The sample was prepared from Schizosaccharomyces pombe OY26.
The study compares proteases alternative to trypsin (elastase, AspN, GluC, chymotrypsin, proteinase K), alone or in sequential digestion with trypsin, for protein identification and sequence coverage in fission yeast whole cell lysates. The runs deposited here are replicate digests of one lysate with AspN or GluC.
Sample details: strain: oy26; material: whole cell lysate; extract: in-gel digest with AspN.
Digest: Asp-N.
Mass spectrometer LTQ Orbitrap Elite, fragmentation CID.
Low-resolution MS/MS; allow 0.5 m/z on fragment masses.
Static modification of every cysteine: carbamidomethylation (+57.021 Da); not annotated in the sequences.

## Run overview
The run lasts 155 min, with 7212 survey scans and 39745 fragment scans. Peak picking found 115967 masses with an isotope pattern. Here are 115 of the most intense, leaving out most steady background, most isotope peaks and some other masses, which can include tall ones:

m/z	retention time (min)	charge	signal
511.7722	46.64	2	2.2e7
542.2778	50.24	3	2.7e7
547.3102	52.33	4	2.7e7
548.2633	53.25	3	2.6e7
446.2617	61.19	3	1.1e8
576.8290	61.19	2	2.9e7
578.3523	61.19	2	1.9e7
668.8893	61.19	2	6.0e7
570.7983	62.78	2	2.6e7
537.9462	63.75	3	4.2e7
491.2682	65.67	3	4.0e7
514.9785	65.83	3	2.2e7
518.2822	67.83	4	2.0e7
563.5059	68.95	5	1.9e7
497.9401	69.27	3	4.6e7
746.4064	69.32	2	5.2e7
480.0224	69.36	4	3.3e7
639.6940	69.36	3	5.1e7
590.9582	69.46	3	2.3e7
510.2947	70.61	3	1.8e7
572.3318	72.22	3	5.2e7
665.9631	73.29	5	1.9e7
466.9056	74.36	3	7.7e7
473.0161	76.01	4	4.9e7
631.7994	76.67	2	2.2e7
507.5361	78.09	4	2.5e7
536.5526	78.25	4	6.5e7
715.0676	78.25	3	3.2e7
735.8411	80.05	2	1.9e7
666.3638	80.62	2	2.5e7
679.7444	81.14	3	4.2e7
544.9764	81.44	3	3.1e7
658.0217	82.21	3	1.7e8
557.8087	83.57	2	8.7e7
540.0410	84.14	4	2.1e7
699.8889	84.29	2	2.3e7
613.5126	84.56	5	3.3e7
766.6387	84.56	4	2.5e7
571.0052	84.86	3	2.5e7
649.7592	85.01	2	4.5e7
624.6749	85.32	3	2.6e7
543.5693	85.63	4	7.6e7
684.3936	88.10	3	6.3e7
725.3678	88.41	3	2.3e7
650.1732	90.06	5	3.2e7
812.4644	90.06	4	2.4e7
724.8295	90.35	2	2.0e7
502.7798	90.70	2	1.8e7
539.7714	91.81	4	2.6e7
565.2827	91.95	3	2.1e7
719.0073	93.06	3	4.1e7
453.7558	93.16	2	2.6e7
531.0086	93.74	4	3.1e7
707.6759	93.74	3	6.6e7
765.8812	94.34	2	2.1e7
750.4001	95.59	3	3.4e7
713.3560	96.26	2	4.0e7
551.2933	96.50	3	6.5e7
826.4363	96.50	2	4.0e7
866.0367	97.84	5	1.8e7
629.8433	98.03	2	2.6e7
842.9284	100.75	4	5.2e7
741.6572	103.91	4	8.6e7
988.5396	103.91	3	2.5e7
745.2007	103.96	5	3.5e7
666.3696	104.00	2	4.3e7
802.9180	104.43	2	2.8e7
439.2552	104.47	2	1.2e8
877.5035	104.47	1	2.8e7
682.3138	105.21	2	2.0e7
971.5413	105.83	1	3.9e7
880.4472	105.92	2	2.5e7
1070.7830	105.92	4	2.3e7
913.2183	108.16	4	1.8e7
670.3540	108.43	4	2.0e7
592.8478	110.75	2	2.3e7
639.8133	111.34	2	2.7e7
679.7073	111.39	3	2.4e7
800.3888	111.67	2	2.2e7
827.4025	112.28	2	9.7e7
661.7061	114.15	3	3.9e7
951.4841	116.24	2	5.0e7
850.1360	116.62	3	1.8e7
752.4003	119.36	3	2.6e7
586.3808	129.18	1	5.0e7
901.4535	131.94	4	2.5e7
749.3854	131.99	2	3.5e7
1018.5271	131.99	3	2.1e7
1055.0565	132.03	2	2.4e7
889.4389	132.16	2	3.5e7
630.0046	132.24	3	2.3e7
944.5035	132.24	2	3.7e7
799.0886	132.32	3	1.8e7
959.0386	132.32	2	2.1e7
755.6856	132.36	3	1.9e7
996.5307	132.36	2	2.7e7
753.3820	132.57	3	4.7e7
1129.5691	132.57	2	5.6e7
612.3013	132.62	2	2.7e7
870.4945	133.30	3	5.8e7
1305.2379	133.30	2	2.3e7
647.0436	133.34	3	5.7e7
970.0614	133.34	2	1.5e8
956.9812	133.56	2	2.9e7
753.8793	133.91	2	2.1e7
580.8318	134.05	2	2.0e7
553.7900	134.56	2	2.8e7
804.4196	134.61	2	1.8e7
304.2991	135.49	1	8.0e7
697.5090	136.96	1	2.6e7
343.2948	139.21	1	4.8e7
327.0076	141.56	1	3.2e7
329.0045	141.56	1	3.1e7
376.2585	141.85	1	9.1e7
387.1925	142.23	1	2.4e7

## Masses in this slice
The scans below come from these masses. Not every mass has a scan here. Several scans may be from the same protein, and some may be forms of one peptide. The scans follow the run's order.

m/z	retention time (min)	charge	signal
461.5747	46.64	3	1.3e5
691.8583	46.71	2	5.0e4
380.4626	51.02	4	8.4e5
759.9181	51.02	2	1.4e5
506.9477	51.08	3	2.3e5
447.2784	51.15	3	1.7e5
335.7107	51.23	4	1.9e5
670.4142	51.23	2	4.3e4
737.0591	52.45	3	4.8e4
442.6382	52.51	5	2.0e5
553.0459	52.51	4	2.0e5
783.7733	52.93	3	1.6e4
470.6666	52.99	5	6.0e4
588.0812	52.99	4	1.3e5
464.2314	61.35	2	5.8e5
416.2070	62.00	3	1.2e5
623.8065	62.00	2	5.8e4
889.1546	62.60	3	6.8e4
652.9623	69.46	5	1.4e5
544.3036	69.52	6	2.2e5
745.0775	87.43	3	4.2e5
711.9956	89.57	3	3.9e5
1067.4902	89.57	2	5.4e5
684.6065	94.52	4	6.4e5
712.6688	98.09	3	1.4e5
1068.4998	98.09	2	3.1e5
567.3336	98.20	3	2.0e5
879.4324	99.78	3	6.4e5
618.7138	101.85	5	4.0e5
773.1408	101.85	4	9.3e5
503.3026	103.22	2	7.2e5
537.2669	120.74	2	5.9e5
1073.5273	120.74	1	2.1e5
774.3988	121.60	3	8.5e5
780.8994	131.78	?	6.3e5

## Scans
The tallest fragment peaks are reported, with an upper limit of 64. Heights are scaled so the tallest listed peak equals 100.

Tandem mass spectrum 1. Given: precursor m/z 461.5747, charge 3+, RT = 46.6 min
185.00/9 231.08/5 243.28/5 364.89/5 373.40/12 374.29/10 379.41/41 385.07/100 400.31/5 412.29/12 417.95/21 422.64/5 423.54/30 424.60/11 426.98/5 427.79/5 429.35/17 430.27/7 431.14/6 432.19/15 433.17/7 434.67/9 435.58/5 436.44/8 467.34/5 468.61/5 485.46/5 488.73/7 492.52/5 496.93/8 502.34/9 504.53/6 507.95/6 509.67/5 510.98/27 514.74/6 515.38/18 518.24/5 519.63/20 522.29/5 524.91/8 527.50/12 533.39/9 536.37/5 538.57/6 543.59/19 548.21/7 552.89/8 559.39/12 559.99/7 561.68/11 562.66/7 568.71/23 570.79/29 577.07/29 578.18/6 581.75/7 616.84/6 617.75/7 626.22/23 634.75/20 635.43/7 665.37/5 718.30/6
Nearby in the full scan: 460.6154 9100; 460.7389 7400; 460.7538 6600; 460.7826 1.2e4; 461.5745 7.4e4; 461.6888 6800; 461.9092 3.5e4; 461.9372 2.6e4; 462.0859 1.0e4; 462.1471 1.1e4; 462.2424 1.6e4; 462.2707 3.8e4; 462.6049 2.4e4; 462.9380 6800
Proposed peptide: DDVRMTYKIKN
Est. probability: 0.99
Protein: Isoleucine--tRNA ligase, cytoplasmic (irs1, O13651)
Marked peaks: 502.34 y(4), 665.37 y(5), 527.50 y(8)^2+, 577.07 y(9)^2+, 385.07 y(9)^3+, 634.75 y(10)^2+, 423.54 y(10)^3+, 231.08 b(2), 718.30 b(6), 561.68 b(9)^2+

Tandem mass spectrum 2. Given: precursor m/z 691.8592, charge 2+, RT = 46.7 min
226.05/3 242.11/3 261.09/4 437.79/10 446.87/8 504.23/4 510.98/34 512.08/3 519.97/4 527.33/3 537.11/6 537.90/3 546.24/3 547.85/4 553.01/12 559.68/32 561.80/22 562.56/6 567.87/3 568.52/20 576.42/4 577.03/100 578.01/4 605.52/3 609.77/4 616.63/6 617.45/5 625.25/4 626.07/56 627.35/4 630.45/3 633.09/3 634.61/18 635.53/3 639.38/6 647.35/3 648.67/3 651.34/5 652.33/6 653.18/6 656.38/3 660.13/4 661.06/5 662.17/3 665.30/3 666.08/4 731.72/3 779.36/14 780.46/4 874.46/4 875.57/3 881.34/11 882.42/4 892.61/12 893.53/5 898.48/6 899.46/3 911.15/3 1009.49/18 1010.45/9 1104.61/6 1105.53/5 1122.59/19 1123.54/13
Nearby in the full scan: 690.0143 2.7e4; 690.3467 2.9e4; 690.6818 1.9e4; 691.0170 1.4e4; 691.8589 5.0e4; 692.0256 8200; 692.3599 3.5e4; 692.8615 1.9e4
The same neutral mass as scan 1, in a different charge state and at about the same time. Recurring here: that scan's b(9)^2+, y(5), y(9)^2+ and y(10)^2+.
Proposed peptide: DDVRMTYKIKN
Est. probability: 0.99
Protein: Isoleucine--tRNA ligase, cytoplasmic (irs1, O13651)
Marked peaks: 261.09 y(2), 665.30 y(5), 577.03 y(9)^2+, 634.61 y(10)^2+, 881.34 b(7), 1009.49 b(8), 1122.59 b(9), 561.80 b(9)^2+, 626.07 b(10)^2+, 1104.61 b(9)-H2O, 553.01 b(9)-H2O^2+, 882.42 b(7) iso1, 1010.45 b(8) iso1, 1123.54 b(9) iso1

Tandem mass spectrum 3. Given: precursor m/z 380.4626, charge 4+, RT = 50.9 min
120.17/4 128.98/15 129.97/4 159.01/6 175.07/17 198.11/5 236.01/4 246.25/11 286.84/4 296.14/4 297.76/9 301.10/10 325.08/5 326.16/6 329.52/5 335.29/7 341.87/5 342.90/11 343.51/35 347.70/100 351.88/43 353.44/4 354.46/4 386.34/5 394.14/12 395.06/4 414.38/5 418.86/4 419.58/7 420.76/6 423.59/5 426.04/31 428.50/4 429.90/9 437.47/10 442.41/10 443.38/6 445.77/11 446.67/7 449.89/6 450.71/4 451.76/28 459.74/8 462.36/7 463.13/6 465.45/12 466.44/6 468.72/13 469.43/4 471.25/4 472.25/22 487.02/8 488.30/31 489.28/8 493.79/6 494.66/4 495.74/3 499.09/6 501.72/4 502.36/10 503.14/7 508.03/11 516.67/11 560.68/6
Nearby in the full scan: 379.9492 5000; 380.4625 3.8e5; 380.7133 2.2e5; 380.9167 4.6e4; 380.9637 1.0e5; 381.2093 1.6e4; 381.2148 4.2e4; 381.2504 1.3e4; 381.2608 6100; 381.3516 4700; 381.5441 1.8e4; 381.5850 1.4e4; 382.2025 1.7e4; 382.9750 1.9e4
Proposed peptide: DKRFANWLKNAR
Est. probability: 0.99
Protein: Isoleucine--tRNA ligase, cytoplasmic (irs1, O13651)
Marked peaks: 175.07 y(1), 246.25 y(2), 488.30 y(4), 394.14 y(6)^2+, 426.04 y(10)^3+, 468.72 y(11)^3+, 516.67 b(8)^2+, 120.17 imm(F), 159.01 imm(W), 489.28 y(4) iso1

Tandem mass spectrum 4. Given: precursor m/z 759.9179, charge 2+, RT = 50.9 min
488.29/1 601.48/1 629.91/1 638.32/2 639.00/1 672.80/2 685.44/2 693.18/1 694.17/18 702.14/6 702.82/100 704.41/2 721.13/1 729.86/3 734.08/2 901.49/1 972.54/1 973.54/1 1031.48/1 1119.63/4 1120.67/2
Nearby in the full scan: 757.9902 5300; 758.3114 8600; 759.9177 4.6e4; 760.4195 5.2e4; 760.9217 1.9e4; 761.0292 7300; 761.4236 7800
Proposed peptide: DKRFANWLKNAR
Est. probability: 0.99
Protein: Isoleucine--tRNA ligase, cytoplasmic (irs1, O13651)
Marked peaks: 488.29 y(4), 1119.63 y(9), 638.32 y(10)^2+, 702.82 y(11)^2+, 694.17 y(11)-NH3^2+, 1120.67 y(9) iso1

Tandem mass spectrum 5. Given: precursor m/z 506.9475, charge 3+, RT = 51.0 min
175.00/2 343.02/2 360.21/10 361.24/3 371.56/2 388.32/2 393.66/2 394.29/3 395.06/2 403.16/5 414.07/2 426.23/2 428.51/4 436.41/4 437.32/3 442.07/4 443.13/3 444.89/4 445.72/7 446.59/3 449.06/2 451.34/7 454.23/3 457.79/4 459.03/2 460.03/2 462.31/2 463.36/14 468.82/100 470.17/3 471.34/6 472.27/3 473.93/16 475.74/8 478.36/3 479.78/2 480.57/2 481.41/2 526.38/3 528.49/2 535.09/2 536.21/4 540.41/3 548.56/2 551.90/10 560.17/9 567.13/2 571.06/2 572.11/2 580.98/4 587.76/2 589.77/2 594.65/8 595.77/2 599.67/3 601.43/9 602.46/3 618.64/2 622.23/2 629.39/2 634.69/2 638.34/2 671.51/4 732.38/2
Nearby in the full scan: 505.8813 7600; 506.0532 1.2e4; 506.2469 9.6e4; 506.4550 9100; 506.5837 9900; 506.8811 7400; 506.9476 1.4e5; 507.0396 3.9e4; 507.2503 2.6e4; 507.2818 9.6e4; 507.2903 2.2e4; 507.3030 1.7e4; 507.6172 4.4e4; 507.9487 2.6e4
Proposed peptide: DKRFANWLKNAR
Est. probability: 0.99
Protein: Isoleucine--tRNA ligase, cytoplasmic (irs1, O13651)
Marked peaks: 360.21 y(3), 601.43 y(5), 560.17 y(9)^2+, 468.82 y(11)^3+, 732.38 b(6), 361.24 y(3) iso1, 602.46 y(5) iso1

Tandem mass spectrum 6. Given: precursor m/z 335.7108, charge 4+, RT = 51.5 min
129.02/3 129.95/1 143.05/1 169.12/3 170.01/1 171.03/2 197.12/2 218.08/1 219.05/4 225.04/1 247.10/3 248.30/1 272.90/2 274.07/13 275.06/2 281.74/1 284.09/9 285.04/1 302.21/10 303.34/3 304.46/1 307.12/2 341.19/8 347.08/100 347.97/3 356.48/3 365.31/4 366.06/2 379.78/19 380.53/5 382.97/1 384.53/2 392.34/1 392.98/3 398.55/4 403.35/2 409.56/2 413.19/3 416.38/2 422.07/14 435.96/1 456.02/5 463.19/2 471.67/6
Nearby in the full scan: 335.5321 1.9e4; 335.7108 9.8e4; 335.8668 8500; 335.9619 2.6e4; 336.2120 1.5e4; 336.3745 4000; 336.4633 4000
Proposed peptide: DWPVLGKKLRK
Est. probability: 0.99
Protein: Isoleucine--tRNA ligase, cytoplasmic (irs1, O13651)
Marked peaks: 365.31 y(6)^2+, 422.07 y(7)^2+, 347.08 y(9)^3+, 302.21 b(2), 284.09 b(2)-H2O, 274.07 a(2)

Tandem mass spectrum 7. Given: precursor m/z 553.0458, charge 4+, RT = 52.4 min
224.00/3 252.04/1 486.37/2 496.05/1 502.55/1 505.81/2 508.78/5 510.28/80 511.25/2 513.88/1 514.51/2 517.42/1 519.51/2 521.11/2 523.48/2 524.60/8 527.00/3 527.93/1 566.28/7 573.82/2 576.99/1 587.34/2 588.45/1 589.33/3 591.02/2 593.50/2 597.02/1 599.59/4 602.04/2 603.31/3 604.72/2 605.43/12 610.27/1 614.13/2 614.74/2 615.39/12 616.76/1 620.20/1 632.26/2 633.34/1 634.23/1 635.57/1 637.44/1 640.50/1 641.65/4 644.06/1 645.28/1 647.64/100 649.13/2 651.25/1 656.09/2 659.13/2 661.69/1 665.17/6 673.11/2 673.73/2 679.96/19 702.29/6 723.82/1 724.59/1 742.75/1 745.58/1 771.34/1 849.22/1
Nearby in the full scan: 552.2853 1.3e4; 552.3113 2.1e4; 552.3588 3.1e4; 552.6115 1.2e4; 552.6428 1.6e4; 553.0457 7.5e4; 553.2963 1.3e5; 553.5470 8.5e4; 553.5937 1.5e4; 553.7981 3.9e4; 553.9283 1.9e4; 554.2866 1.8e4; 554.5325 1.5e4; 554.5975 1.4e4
Proposed peptide: DGPPFATGRPHHGHLLASTIK
Est. probability: 0.99
Protein: Isoleucine--tRNA ligase, cytoplasmic (irs1, O13651)
Marked peaks: 632.26 y(6), 647.64 y(18)^3+, 679.96 y(19)^3+, 615.39 y(6)-NH3 or y(17)^3+, 633.34 y(6) iso1

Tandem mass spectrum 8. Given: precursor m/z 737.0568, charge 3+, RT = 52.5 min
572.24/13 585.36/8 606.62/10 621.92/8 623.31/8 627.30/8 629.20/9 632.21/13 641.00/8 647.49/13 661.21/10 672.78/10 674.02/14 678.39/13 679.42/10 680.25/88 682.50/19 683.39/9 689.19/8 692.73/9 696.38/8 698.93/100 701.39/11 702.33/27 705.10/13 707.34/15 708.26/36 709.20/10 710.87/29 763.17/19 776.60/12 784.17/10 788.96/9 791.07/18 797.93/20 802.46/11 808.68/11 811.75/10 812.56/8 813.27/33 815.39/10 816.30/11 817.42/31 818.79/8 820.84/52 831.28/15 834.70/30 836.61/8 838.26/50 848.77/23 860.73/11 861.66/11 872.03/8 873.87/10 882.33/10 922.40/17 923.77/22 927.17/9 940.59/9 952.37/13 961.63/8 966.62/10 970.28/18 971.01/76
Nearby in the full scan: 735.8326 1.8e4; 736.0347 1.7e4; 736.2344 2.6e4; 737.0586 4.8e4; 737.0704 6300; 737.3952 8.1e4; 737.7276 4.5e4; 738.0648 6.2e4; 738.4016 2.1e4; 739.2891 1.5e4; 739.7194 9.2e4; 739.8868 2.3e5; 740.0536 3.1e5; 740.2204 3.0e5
Proposed peptide: DGPPFATGRPHHGHLLASTIK
Est. probability: 0.55
Protein: Isoleucine--tRNA ligase, cytoplasmic (irs1, O13651), if the peptide is right
Marked peaks: 813.27 y(15)^2+, 848.77 y(16)^2+, 971.01 y(18)^2+, 698.93 y(20)^3+, 585.36 b(6)

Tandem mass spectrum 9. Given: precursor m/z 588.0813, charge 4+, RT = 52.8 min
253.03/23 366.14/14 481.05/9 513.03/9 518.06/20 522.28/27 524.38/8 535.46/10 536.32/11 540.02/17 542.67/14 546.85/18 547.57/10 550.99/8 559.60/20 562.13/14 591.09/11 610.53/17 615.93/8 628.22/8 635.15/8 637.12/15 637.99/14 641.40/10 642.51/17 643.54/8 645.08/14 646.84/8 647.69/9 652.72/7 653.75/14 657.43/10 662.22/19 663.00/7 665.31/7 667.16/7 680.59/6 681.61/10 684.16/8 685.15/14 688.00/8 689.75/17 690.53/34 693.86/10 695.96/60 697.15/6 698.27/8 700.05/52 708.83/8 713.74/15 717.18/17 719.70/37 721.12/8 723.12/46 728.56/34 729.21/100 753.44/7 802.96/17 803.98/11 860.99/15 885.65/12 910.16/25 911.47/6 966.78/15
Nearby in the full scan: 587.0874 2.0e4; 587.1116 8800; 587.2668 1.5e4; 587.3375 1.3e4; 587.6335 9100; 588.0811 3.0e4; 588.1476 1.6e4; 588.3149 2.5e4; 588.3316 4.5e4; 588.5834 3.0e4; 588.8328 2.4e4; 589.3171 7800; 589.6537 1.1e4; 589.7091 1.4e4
Proposed peptide: DHITIPSKKGKGTLHRVSEVF
Est. probability: 0.95
Protein: Isoleucine--tRNA ligase, cytoplasmic (irs1, O13651)
Marked peaks: 637.12 y(11)^2+, 665.31 y(12)^2+, 700.05 y(19)^3+, 253.03 b(2), 366.14 b(3), 695.96 b(19)^3+, 729.21 y(13)^2+ or b(20)^3+, 885.65 y(16)^2+ or b(16)^2+

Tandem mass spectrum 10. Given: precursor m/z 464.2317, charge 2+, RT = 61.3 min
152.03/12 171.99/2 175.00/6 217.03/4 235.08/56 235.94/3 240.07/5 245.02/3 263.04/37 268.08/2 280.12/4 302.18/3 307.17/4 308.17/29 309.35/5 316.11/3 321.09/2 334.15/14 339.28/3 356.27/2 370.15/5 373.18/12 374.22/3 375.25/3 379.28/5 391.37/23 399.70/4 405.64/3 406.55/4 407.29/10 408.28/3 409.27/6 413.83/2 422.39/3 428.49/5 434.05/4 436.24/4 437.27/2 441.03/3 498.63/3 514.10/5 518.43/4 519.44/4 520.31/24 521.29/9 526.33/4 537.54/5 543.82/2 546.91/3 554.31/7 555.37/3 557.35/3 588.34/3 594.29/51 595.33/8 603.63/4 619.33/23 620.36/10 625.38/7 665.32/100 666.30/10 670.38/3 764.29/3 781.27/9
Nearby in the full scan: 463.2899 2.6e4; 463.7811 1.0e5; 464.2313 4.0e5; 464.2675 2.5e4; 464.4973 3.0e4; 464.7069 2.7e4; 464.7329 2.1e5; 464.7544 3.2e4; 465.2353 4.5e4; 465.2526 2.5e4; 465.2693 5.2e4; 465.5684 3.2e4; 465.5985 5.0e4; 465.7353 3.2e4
Proposed peptide: DFAGQYVK
Est. probability: 0.99
Protein: Isoleucine--tRNA ligase, cytoplasmic (irs1, O13651)
Marked peaks: 409.27 y(3), 594.29 y(5), 665.32 y(6), 263.04 b(2), 334.15 b(3), 781.27 b(7), 520.31 y(4)-NH3, 245.02 b(2)-H2O, 316.11 b(3)-H2O, 373.18 b(4)-H2O, 764.29 b(7)-NH3, 235.08 a(2), 374.22 b(4)-H2O iso1, 521.29 y(4)-NH3 iso1, 595.33 y(5) iso1, 666.30 y(6) iso1

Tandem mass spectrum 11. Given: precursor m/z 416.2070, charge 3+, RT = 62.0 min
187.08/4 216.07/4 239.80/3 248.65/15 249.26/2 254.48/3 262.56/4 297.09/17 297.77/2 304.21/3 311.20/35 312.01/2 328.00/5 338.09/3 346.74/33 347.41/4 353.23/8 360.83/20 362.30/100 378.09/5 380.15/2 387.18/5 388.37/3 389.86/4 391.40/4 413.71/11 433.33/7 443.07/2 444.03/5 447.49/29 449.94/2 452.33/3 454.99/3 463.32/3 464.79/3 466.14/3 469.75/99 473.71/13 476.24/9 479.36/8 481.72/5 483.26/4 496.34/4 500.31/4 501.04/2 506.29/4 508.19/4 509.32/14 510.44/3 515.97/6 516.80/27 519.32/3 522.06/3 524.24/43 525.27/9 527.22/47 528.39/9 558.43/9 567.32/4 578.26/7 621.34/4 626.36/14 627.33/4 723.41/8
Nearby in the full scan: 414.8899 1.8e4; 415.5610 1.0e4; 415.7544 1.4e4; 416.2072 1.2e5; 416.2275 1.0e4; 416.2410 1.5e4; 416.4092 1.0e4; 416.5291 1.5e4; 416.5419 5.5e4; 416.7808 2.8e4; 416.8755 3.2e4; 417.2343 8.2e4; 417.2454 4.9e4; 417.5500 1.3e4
Proposed peptide: DTHGLPVEHEI
Est. probability: 0.99
Protein: Isoleucine--tRNA ligase, cytoplasmic (irs1, O13651)
Marked peaks: 527.22 y(4), 626.36 y(5), 723.41 y(6), 362.30 y(6)^2+, 447.49 y(8)^2+, 524.24 b(5), 621.34 b(6), 311.20 b(6)^2+, 360.83 b(7)^2+, 558.43 b(10)^2+, 509.32 y(4)-H2O, 510.44 y(4)-H2O iso1, 525.27 b(5) iso1, 528.39 y(4) iso1, 627.33 y(5) iso1

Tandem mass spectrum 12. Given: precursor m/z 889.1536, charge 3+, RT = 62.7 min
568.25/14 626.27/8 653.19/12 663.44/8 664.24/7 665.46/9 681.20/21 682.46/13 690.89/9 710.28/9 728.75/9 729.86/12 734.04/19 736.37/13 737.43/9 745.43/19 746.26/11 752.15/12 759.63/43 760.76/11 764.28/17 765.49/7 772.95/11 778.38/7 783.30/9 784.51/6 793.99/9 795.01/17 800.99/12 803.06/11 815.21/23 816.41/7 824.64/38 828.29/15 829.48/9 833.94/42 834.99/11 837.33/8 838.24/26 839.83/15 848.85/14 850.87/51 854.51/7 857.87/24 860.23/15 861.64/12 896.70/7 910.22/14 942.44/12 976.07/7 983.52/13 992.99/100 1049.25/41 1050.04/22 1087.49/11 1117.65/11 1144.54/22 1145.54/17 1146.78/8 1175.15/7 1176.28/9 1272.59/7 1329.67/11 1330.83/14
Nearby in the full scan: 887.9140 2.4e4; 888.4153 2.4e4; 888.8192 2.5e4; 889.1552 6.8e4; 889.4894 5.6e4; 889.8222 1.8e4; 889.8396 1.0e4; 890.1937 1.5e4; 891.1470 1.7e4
Proposed peptide: DSIDHITIPSKKGKGTLHRVSEVF as its M+1 isotope
Est. probability: 0.99
Protein: Isoleucine--tRNA ligase, cytoplasmic (irs1, O13651)
Marked peaks: 736.37 y(6), 1087.49 y(9), 1144.54 y(10), 1272.59 y(11), 1329.67 y(12), 665.46 y(12)^2+, 729.86 y(13)^2+, 992.99 y(18)^2+, 1049.25 y(19)^2+, 1117.65 y(20)^2+, 1175.15 y(21)^2+, 850.87 y(23)^3+, 568.25 b(5), 681.20 b(6), 896.70 b(17)^2+, 833.94 b(23)^3+, 1145.54 y(10) iso1

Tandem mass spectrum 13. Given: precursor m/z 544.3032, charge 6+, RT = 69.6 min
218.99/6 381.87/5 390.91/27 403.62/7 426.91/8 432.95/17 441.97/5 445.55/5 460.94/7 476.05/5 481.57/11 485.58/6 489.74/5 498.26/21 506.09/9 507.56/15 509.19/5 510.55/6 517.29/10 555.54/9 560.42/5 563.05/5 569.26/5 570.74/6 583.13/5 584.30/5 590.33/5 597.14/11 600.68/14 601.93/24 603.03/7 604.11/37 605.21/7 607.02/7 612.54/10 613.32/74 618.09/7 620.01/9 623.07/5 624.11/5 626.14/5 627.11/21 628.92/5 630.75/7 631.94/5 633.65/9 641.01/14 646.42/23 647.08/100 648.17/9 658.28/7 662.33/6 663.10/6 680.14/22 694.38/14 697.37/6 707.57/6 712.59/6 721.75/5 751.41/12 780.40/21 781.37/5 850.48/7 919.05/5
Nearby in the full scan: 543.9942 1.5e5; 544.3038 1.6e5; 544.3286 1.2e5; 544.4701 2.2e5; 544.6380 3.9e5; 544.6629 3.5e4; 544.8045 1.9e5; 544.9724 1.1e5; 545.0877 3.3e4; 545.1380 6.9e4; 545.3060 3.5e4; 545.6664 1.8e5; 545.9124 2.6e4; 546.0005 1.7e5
Proposed peptide: DMARVKKALPNVTSEEVKEFQKNKKMVL
Est. probability: 0.85
Protein: Isoleucine--tRNA ligase, cytoplasmic (irs1, O13651)
Marked peaks: 647.08 y(16)^3+, 507.56 b(9)^2+, 604.11 b(11)-H2O^2+, 218.99 a(2), 613.32 y(15)^3+ or b(11)^2+

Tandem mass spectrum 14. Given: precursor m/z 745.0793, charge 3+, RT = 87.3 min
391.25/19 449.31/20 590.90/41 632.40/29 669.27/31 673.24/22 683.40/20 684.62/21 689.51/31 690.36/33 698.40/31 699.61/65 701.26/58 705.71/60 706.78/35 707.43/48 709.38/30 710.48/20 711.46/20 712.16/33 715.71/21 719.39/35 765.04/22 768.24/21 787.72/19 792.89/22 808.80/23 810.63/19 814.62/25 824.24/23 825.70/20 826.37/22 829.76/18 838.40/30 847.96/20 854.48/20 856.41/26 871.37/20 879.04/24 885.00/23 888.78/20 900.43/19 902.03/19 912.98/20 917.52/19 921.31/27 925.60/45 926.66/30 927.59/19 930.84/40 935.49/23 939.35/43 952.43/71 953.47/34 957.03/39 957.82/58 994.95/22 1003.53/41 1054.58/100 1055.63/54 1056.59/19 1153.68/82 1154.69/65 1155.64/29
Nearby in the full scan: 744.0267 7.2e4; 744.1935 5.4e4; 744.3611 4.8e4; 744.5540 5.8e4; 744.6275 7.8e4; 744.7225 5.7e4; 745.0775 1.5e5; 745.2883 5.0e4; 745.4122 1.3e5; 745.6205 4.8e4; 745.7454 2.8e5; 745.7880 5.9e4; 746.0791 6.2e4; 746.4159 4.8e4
Proposed peptide: DLQIIRSVEVKNEFLKSNT
Est. probability: 0.99
Protein: Isoleucine--tRNA ligase, cytoplasmic (irs1, O13651)
Marked peaks: 449.31 y(4), 709.38 y(6), 838.40 y(7), 952.43 y(8), 939.35 y(16)^2+, 1003.53 y(17)^2+, 669.27 y(17)^3+, 925.60 b(8), 1054.58 b(9), 1153.68 b(10), 698.40 b(12)^2+, 957.03 b(16)^2+, 705.71 b(18)^3+, 826.37 b(7) or y(14)^2+, 926.66 b(8) iso1, 953.47 y(8) iso1, 1055.63 b(9) iso1, 1154.69 b(10) iso1

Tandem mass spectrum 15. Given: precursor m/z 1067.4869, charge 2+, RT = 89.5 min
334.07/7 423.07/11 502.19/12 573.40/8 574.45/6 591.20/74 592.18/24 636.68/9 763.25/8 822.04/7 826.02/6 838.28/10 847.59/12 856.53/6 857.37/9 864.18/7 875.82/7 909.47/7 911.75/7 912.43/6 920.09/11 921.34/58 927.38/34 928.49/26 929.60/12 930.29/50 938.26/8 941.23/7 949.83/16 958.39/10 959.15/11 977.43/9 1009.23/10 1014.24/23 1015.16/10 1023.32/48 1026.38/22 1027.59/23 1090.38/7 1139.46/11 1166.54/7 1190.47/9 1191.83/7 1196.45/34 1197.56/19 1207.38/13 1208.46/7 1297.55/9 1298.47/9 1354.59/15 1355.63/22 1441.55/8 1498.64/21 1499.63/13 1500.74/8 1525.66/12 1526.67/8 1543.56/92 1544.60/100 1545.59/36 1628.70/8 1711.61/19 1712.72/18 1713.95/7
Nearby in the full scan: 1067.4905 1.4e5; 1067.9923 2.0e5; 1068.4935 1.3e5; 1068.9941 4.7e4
Proposed peptide: DYVEEGSGTGIVHQAPAFGEA
Est. probability: 0.99
Protein: Isoleucine--tRNA ligase, cytoplasmic (irs1, O13651)
Marked peaks: 423.07 y(4), 591.20 y(6), 927.38 y(9), 1026.38 y(10), 1139.46 y(11), 1196.45 y(12), 1297.55 y(13), 1354.59 y(14), 1441.55 y(15), 1498.64 y(16), 938.26 b(9), 1207.38 b(12), 1543.56 b(15), 1711.61 b(17), 856.53 b(17)^2+, 930.29 b(18)^2+, 958.39 b(19)^2+, 1023.32 b(20)^2+, 1090.38 b(11)-H2O, 1525.66 b(15)-H2O, 592.18 y(6) iso1, 1197.56 y(12) iso1, 1208.46 b(12) iso1, 1298.47 y(13) iso1, 1499.63 y(16) iso1, 1526.67 b(15)-H2O iso1, 1544.60 b(15) iso1, 1712.72 b(17) iso1

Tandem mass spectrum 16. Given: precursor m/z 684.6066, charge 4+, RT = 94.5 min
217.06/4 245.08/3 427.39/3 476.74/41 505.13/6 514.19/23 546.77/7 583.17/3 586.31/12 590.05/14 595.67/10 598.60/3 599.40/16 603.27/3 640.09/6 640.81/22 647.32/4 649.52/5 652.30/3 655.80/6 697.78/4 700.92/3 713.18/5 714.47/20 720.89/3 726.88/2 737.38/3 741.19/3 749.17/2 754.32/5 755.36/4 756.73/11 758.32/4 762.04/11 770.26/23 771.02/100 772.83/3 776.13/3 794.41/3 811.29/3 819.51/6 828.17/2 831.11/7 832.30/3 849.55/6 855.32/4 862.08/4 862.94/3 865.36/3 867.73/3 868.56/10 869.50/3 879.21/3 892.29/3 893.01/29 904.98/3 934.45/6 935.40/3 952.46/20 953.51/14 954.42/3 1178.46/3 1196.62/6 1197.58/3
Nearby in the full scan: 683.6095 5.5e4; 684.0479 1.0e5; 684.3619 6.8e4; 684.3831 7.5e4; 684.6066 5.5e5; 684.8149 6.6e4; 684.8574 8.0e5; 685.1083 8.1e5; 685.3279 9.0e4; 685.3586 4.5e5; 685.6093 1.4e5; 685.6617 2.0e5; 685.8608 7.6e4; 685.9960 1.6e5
Proposed peptide: DKNEISLRSVHFLPFPTYKSELD
Est. probability: 0.99
Protein: Isoleucine--tRNA ligase, cytoplasmic (irs1, O13651)
Marked peaks: 754.32 y(6), 855.32 y(7), 952.46 y(8), 1196.62 y(10), 640.81 b(11)^2+, 770.26 b(13)^2+, 514.19 b(13)^3+, 595.67 b(15)^3+, 737.38 y(6)-NH3, 934.45 y(8)-H2O, 476.74 y(8)^2+ or b(12)^3+, 953.51 y(8) iso1, 1197.58 y(10) iso1

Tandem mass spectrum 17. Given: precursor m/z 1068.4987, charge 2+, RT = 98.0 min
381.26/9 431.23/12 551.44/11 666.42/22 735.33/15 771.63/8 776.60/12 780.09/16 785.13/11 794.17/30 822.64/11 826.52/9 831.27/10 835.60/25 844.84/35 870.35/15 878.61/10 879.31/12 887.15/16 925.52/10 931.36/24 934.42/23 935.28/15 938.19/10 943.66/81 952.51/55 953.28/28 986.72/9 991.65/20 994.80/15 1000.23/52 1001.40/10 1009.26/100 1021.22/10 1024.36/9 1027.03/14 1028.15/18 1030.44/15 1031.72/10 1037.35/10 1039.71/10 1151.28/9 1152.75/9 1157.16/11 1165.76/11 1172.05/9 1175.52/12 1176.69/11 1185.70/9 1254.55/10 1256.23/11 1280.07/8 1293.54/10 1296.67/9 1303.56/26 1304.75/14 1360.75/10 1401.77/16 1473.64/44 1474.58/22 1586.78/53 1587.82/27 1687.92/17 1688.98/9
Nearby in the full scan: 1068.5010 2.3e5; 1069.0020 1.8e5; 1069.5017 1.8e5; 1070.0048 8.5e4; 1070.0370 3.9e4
Proposed peptide: DHQPPCPVDEQGLLTSEIT
Est. probability: 0.99
Protein: Isoleucine--tRNA ligase, cytoplasmic (irs1, O13651)
Marked peaks: 776.60 y(7), 1401.77 y(13), 381.26 b(3), 735.33 b(6), 931.36 b(8), 1175.52 b(10), 1303.56 b(11), 1473.64 b(13), 1586.78 b(14), 1687.92 b(15), 844.84 b(15)^2+, 952.51 b(17)^2+, 1009.26 b(18)^2+, 431.23 y(4)-H2O, 1000.23 b(18)-H2O^2+, 1176.69 b(10) iso1, 1474.58 b(13) iso1, 1587.82 b(14) iso1, 1688.98 b(15) iso1

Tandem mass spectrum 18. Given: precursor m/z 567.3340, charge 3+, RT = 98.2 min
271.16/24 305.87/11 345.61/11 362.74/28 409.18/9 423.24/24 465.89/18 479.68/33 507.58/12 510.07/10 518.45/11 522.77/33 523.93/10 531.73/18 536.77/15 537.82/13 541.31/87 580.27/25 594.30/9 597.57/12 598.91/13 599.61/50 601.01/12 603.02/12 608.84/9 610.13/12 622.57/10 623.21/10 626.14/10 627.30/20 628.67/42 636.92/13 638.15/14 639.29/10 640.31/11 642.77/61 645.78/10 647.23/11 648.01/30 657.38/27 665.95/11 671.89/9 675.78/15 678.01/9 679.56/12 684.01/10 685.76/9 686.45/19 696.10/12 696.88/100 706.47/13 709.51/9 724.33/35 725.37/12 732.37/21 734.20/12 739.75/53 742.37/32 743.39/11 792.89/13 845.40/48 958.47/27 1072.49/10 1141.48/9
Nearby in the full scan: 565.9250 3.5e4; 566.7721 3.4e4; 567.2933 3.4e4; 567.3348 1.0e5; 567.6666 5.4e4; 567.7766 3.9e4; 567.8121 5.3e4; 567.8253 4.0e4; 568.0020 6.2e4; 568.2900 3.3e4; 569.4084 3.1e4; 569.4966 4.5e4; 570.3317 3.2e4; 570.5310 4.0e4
Proposed peptide: DALRLYLINSPVVRA
Est. probability: 0.99
Protein: Isoleucine--tRNA ligase, cytoplasmic (irs1, O13651)
Marked peaks: 541.31 y(5), 271.16 y(5)^2+, 742.37 y(7), 792.89 y(14)^2+, 732.37 b(6), 845.40 b(7), 423.24 b(7)^2+, 958.47 b(8), 479.68 b(8)^2+, 1072.49 b(9), 536.77 b(9)^2+, 580.27 b(10)^2+, 628.67 b(11)^2+, 743.39 y(7) iso1

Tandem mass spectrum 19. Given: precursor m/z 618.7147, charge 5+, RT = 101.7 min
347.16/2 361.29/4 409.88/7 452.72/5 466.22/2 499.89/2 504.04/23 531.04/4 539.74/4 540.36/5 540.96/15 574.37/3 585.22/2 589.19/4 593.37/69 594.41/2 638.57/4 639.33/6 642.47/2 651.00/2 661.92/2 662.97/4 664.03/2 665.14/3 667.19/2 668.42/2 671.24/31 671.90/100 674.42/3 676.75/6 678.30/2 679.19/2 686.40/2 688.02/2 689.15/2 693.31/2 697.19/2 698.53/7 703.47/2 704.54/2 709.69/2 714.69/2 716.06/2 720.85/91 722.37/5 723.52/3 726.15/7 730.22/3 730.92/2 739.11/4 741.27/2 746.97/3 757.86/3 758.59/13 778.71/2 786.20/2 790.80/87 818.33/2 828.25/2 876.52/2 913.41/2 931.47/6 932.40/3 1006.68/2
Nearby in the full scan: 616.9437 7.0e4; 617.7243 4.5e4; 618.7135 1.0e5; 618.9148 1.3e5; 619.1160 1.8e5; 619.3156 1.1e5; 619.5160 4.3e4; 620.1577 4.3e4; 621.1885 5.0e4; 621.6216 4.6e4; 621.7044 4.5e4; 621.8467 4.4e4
Proposed peptide: DGQKYEPLFPYFKSTFGERAFKLYSA
Est. probability: 0.90
Protein: Isoleucine--tRNA ligase, cytoplasmic (irs1, O13651)
Marked peaks: 739.11 y(13)^2+, 720.85 y(18)^3+, 790.80 y(20)^3+, 931.47 b(8), 913.41 b(8)-H2O, 932.40 b(8) iso1

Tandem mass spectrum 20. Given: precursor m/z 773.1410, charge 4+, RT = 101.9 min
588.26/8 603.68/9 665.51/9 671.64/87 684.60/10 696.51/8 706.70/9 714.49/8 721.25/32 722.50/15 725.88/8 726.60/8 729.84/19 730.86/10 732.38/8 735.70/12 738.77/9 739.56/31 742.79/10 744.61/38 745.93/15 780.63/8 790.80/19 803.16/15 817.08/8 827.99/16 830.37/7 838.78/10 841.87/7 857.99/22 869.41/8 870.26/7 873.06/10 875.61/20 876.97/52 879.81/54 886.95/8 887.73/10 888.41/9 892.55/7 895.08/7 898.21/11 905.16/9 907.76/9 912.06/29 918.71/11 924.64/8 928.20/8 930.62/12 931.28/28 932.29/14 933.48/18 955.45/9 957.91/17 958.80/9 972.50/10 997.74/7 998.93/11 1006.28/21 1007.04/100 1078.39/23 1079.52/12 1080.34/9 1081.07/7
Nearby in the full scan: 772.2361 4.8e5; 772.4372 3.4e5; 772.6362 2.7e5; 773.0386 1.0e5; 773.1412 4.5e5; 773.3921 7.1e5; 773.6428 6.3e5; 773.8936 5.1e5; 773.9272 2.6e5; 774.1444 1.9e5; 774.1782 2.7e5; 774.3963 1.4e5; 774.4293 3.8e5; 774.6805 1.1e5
Proposed peptide: DGQKYEPLFPYFKSTFGERAFKLYSA
Est. probability: 0.90
Protein: Isoleucine--tRNA ligase, cytoplasmic (irs1, O13651)
Marked peaks: 955.45 y(8), 738.77 y(13)^2+, 803.16 y(14)^2+, 957.91 y(16)^2+, 671.64 y(17)^3+, 721.25 b(6), 931.28 b(8), 1078.39 b(9), 588.26 b(10)^2+, 879.81 b(22)^3+, 841.87 b(14)-H2O^2+, 932.29 b(8) iso1, 1079.52 b(9) iso1

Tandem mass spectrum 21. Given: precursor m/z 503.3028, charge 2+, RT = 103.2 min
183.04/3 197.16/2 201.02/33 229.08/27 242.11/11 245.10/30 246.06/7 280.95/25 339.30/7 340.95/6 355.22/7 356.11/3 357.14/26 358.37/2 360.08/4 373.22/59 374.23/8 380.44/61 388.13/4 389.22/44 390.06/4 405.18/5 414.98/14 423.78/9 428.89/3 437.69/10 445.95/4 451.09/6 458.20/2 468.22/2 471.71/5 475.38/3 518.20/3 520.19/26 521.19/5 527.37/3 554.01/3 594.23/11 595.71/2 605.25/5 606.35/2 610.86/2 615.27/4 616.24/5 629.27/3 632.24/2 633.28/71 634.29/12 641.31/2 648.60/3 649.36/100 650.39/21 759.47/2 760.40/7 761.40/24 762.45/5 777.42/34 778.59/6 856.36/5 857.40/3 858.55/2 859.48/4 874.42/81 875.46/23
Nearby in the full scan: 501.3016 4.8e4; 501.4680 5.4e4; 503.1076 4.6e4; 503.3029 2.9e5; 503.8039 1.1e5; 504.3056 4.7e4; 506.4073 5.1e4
Proposed peptide: DLQYIKIL
Est. probability: 0.99
Protein: Isoleucine--tRNA ligase, cytoplasmic (irs1, O13651)
Marked peaks: 245.10 y(2), 373.22 y(3), 649.36 y(5), 777.42 y(6), 389.22 y(6)^2+, 229.08 b(2), 357.14 b(3), 520.19 b(4), 633.28 b(5), 761.40 b(6), 874.42 b(7), 437.69 b(7)^2+, 355.22 y(3)-H2O, 759.47 y(6)-H2O, 760.40 y(6)-NH3, 615.27 b(5)-H2O, 616.24 b(5)-NH3, 856.36 b(7)-H2O, 201.02 a(2), 605.25 a(5), 374.23 y(3) iso1, 521.19 b(4) iso1, 634.29 b(5) iso1, 650.39 y(5) iso1, 762.45 b(6) iso1, 778.59 y(6) iso1, 875.46 b(7) iso1

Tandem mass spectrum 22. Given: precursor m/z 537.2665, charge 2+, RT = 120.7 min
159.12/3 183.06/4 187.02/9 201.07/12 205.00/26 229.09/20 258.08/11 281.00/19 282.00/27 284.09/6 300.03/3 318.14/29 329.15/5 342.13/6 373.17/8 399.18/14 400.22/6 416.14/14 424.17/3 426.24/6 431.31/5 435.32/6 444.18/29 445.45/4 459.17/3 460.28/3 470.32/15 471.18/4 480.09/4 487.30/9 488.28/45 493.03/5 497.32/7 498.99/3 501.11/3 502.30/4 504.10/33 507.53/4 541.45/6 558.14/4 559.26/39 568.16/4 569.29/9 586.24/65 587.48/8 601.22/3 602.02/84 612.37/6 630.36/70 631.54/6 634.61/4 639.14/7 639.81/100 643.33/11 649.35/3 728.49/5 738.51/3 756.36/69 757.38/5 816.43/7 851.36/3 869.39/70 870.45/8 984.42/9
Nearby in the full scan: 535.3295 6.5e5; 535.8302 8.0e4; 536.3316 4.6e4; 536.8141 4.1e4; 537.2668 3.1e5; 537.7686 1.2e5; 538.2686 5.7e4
Proposed peptide: DAAWAAGIIDA
Est. probability: 0.99
Protein: Isoleucine--tRNA ligase, cytoplasmic (irs1, O13651)
Marked peaks: 205.00 y(2), 318.14 y(3), 431.31 y(4), 488.28 y(5), 559.26 y(6), 630.36 y(7), 816.43 y(8), 187.02 b(2), 258.08 b(3), 444.18 b(4), 586.24 b(6), 643.33 b(7), 756.36 b(8), 869.39 b(9), 984.42 b(10), 300.03 y(3)-H2O, 470.32 y(5)-H2O, 612.37 y(7)-H2O, 426.24 b(4)-H2O, 568.16 b(6)-H2O, 851.36 b(9)-H2O, 416.14 a(4), 471.18 y(5)-H2O iso1, 631.54 y(7) iso1, 757.38 b(8) iso1, 870.45 b(9) iso1

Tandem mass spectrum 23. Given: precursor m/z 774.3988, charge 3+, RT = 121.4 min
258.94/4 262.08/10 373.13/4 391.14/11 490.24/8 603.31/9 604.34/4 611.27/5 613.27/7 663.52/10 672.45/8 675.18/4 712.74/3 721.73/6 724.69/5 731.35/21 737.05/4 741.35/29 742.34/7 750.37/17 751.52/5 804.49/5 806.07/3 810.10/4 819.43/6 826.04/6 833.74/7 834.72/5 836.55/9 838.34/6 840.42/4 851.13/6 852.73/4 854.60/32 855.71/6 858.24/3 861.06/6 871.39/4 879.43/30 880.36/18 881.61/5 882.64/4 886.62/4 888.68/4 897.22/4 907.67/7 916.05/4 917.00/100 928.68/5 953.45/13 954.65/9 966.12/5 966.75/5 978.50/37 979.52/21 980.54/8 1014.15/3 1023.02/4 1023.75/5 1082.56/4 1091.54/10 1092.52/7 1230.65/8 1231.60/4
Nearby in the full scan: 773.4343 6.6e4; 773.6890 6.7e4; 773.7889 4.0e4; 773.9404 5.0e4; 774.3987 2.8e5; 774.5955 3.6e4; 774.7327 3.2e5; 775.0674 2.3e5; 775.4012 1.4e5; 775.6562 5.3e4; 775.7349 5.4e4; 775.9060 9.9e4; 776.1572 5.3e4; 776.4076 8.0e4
Proposed peptide: (+42.01)-SFNVPKEEEKIVEFWREI
Est. probability: 0.99
Protein: Isoleucine--tRNA ligase, cytoplasmic (irs1, O13651)
Marked peaks: 603.31 y(4), 750.37 y(5), 879.43 y(6), 978.50 y(7), 1091.54 y(8), 966.12 y(15)^2+, 1023.02 y(16)^2+, 391.14 b(3), 490.24 b(4), 1230.65 b(10), 672.45 b(11)^2+, 953.45 b(15)^2+, 373.13 b(3)-H2O, 663.52 b(11)-H2O^2+, 604.34 y(4) iso1, 751.52 y(5) iso1, 880.36 y(6) iso1, 979.52 y(7) iso1, 1092.52 y(8) iso1, 1231.60 b(10) iso1

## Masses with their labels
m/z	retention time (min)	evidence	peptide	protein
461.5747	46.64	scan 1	DDVRMTYKIKN	irs1
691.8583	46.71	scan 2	DDVRMTYKIKN	irs1
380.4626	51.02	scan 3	DKRFANWLKNAR	irs1
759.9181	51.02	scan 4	DKRFANWLKNAR	irs1
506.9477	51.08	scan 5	DKRFANWLKNAR	irs1
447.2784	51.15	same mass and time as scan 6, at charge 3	DWPVLGKKLRK	irs1
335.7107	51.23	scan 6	DWPVLGKKLRK	irs1
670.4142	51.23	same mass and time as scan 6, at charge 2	DWPVLGKKLRK	irs1
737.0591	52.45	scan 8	DGPPFATGRPHHGHLLASTIK (uncertain)	irs1, if the peptide is right
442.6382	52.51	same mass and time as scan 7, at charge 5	DGPPFATGRPHHGHLLASTIK	irs1
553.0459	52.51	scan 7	DGPPFATGRPHHGHLLASTIK	irs1
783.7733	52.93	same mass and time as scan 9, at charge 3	DHITIPSKKGKGTLHRVSEVF	irs1
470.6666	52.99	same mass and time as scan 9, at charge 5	DHITIPSKKGKGTLHRVSEVF	irs1
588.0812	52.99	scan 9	DHITIPSKKGKGTLHRVSEVF	irs1
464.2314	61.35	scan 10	DFAGQYVK	irs1
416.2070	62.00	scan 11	DTHGLPVEHEI	irs1
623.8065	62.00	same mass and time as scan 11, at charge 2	DTHGLPVEHEI	irs1
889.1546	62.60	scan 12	DSIDHITIPSKKGKGTLHRVSEVF as its M+1 isotope	irs1
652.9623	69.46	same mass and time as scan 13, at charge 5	DMARVKKALPNVTSEEVKEFQKNKKMVL	irs1
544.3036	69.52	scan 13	DMARVKKALPNVTSEEVKEFQKNKKMVL	irs1
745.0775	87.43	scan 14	DLQIIRSVEVKNEFLKSNT	irs1
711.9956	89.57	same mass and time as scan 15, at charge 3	DYVEEGSGTGIVHQAPAFGEA	irs1
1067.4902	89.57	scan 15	DYVEEGSGTGIVHQAPAFGEA	irs1
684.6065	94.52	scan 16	DKNEISLRSVHFLPFPTYKSELD	irs1
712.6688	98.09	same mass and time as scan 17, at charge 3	DHQPPCPVDEQGLLTSEIT	irs1
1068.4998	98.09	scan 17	DHQPPCPVDEQGLLTSEIT	irs1
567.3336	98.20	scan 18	DALRLYLINSPVVRA	irs1
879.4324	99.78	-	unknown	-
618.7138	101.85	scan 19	DGQKYEPLFPYFKSTFGERAFKLYSA	irs1
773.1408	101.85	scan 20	DGQKYEPLFPYFKSTFGERAFKLYSA	irs1
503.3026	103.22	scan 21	DLQYIKIL	irs1
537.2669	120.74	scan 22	DAAWAAGIIDA	irs1
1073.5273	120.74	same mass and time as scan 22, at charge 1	DAAWAAGIIDA	irs1
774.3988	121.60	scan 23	(+42.01)-SFNVPKEEEKIVEFWREI	irs1
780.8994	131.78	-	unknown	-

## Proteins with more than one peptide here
- Scans 1, 2, 3, 4, 5, 6, 7, 9, 10, 11, 12, 13, 14, 15, 16, 17, 18, 19, 20, 21, 22 and 23: 18 peptides of Isoleucine--tRNA ligase, cytoplasmic (irs1, O13651). These scans cover residues 2-19, 39-59, 80-90, 235-242, 281-327, 330-367, 438-449, 498-521, 618-632, 787-809, 892-930, 939-957 and 999-1009 of its 1064 residues. Scan 8 may belong here too.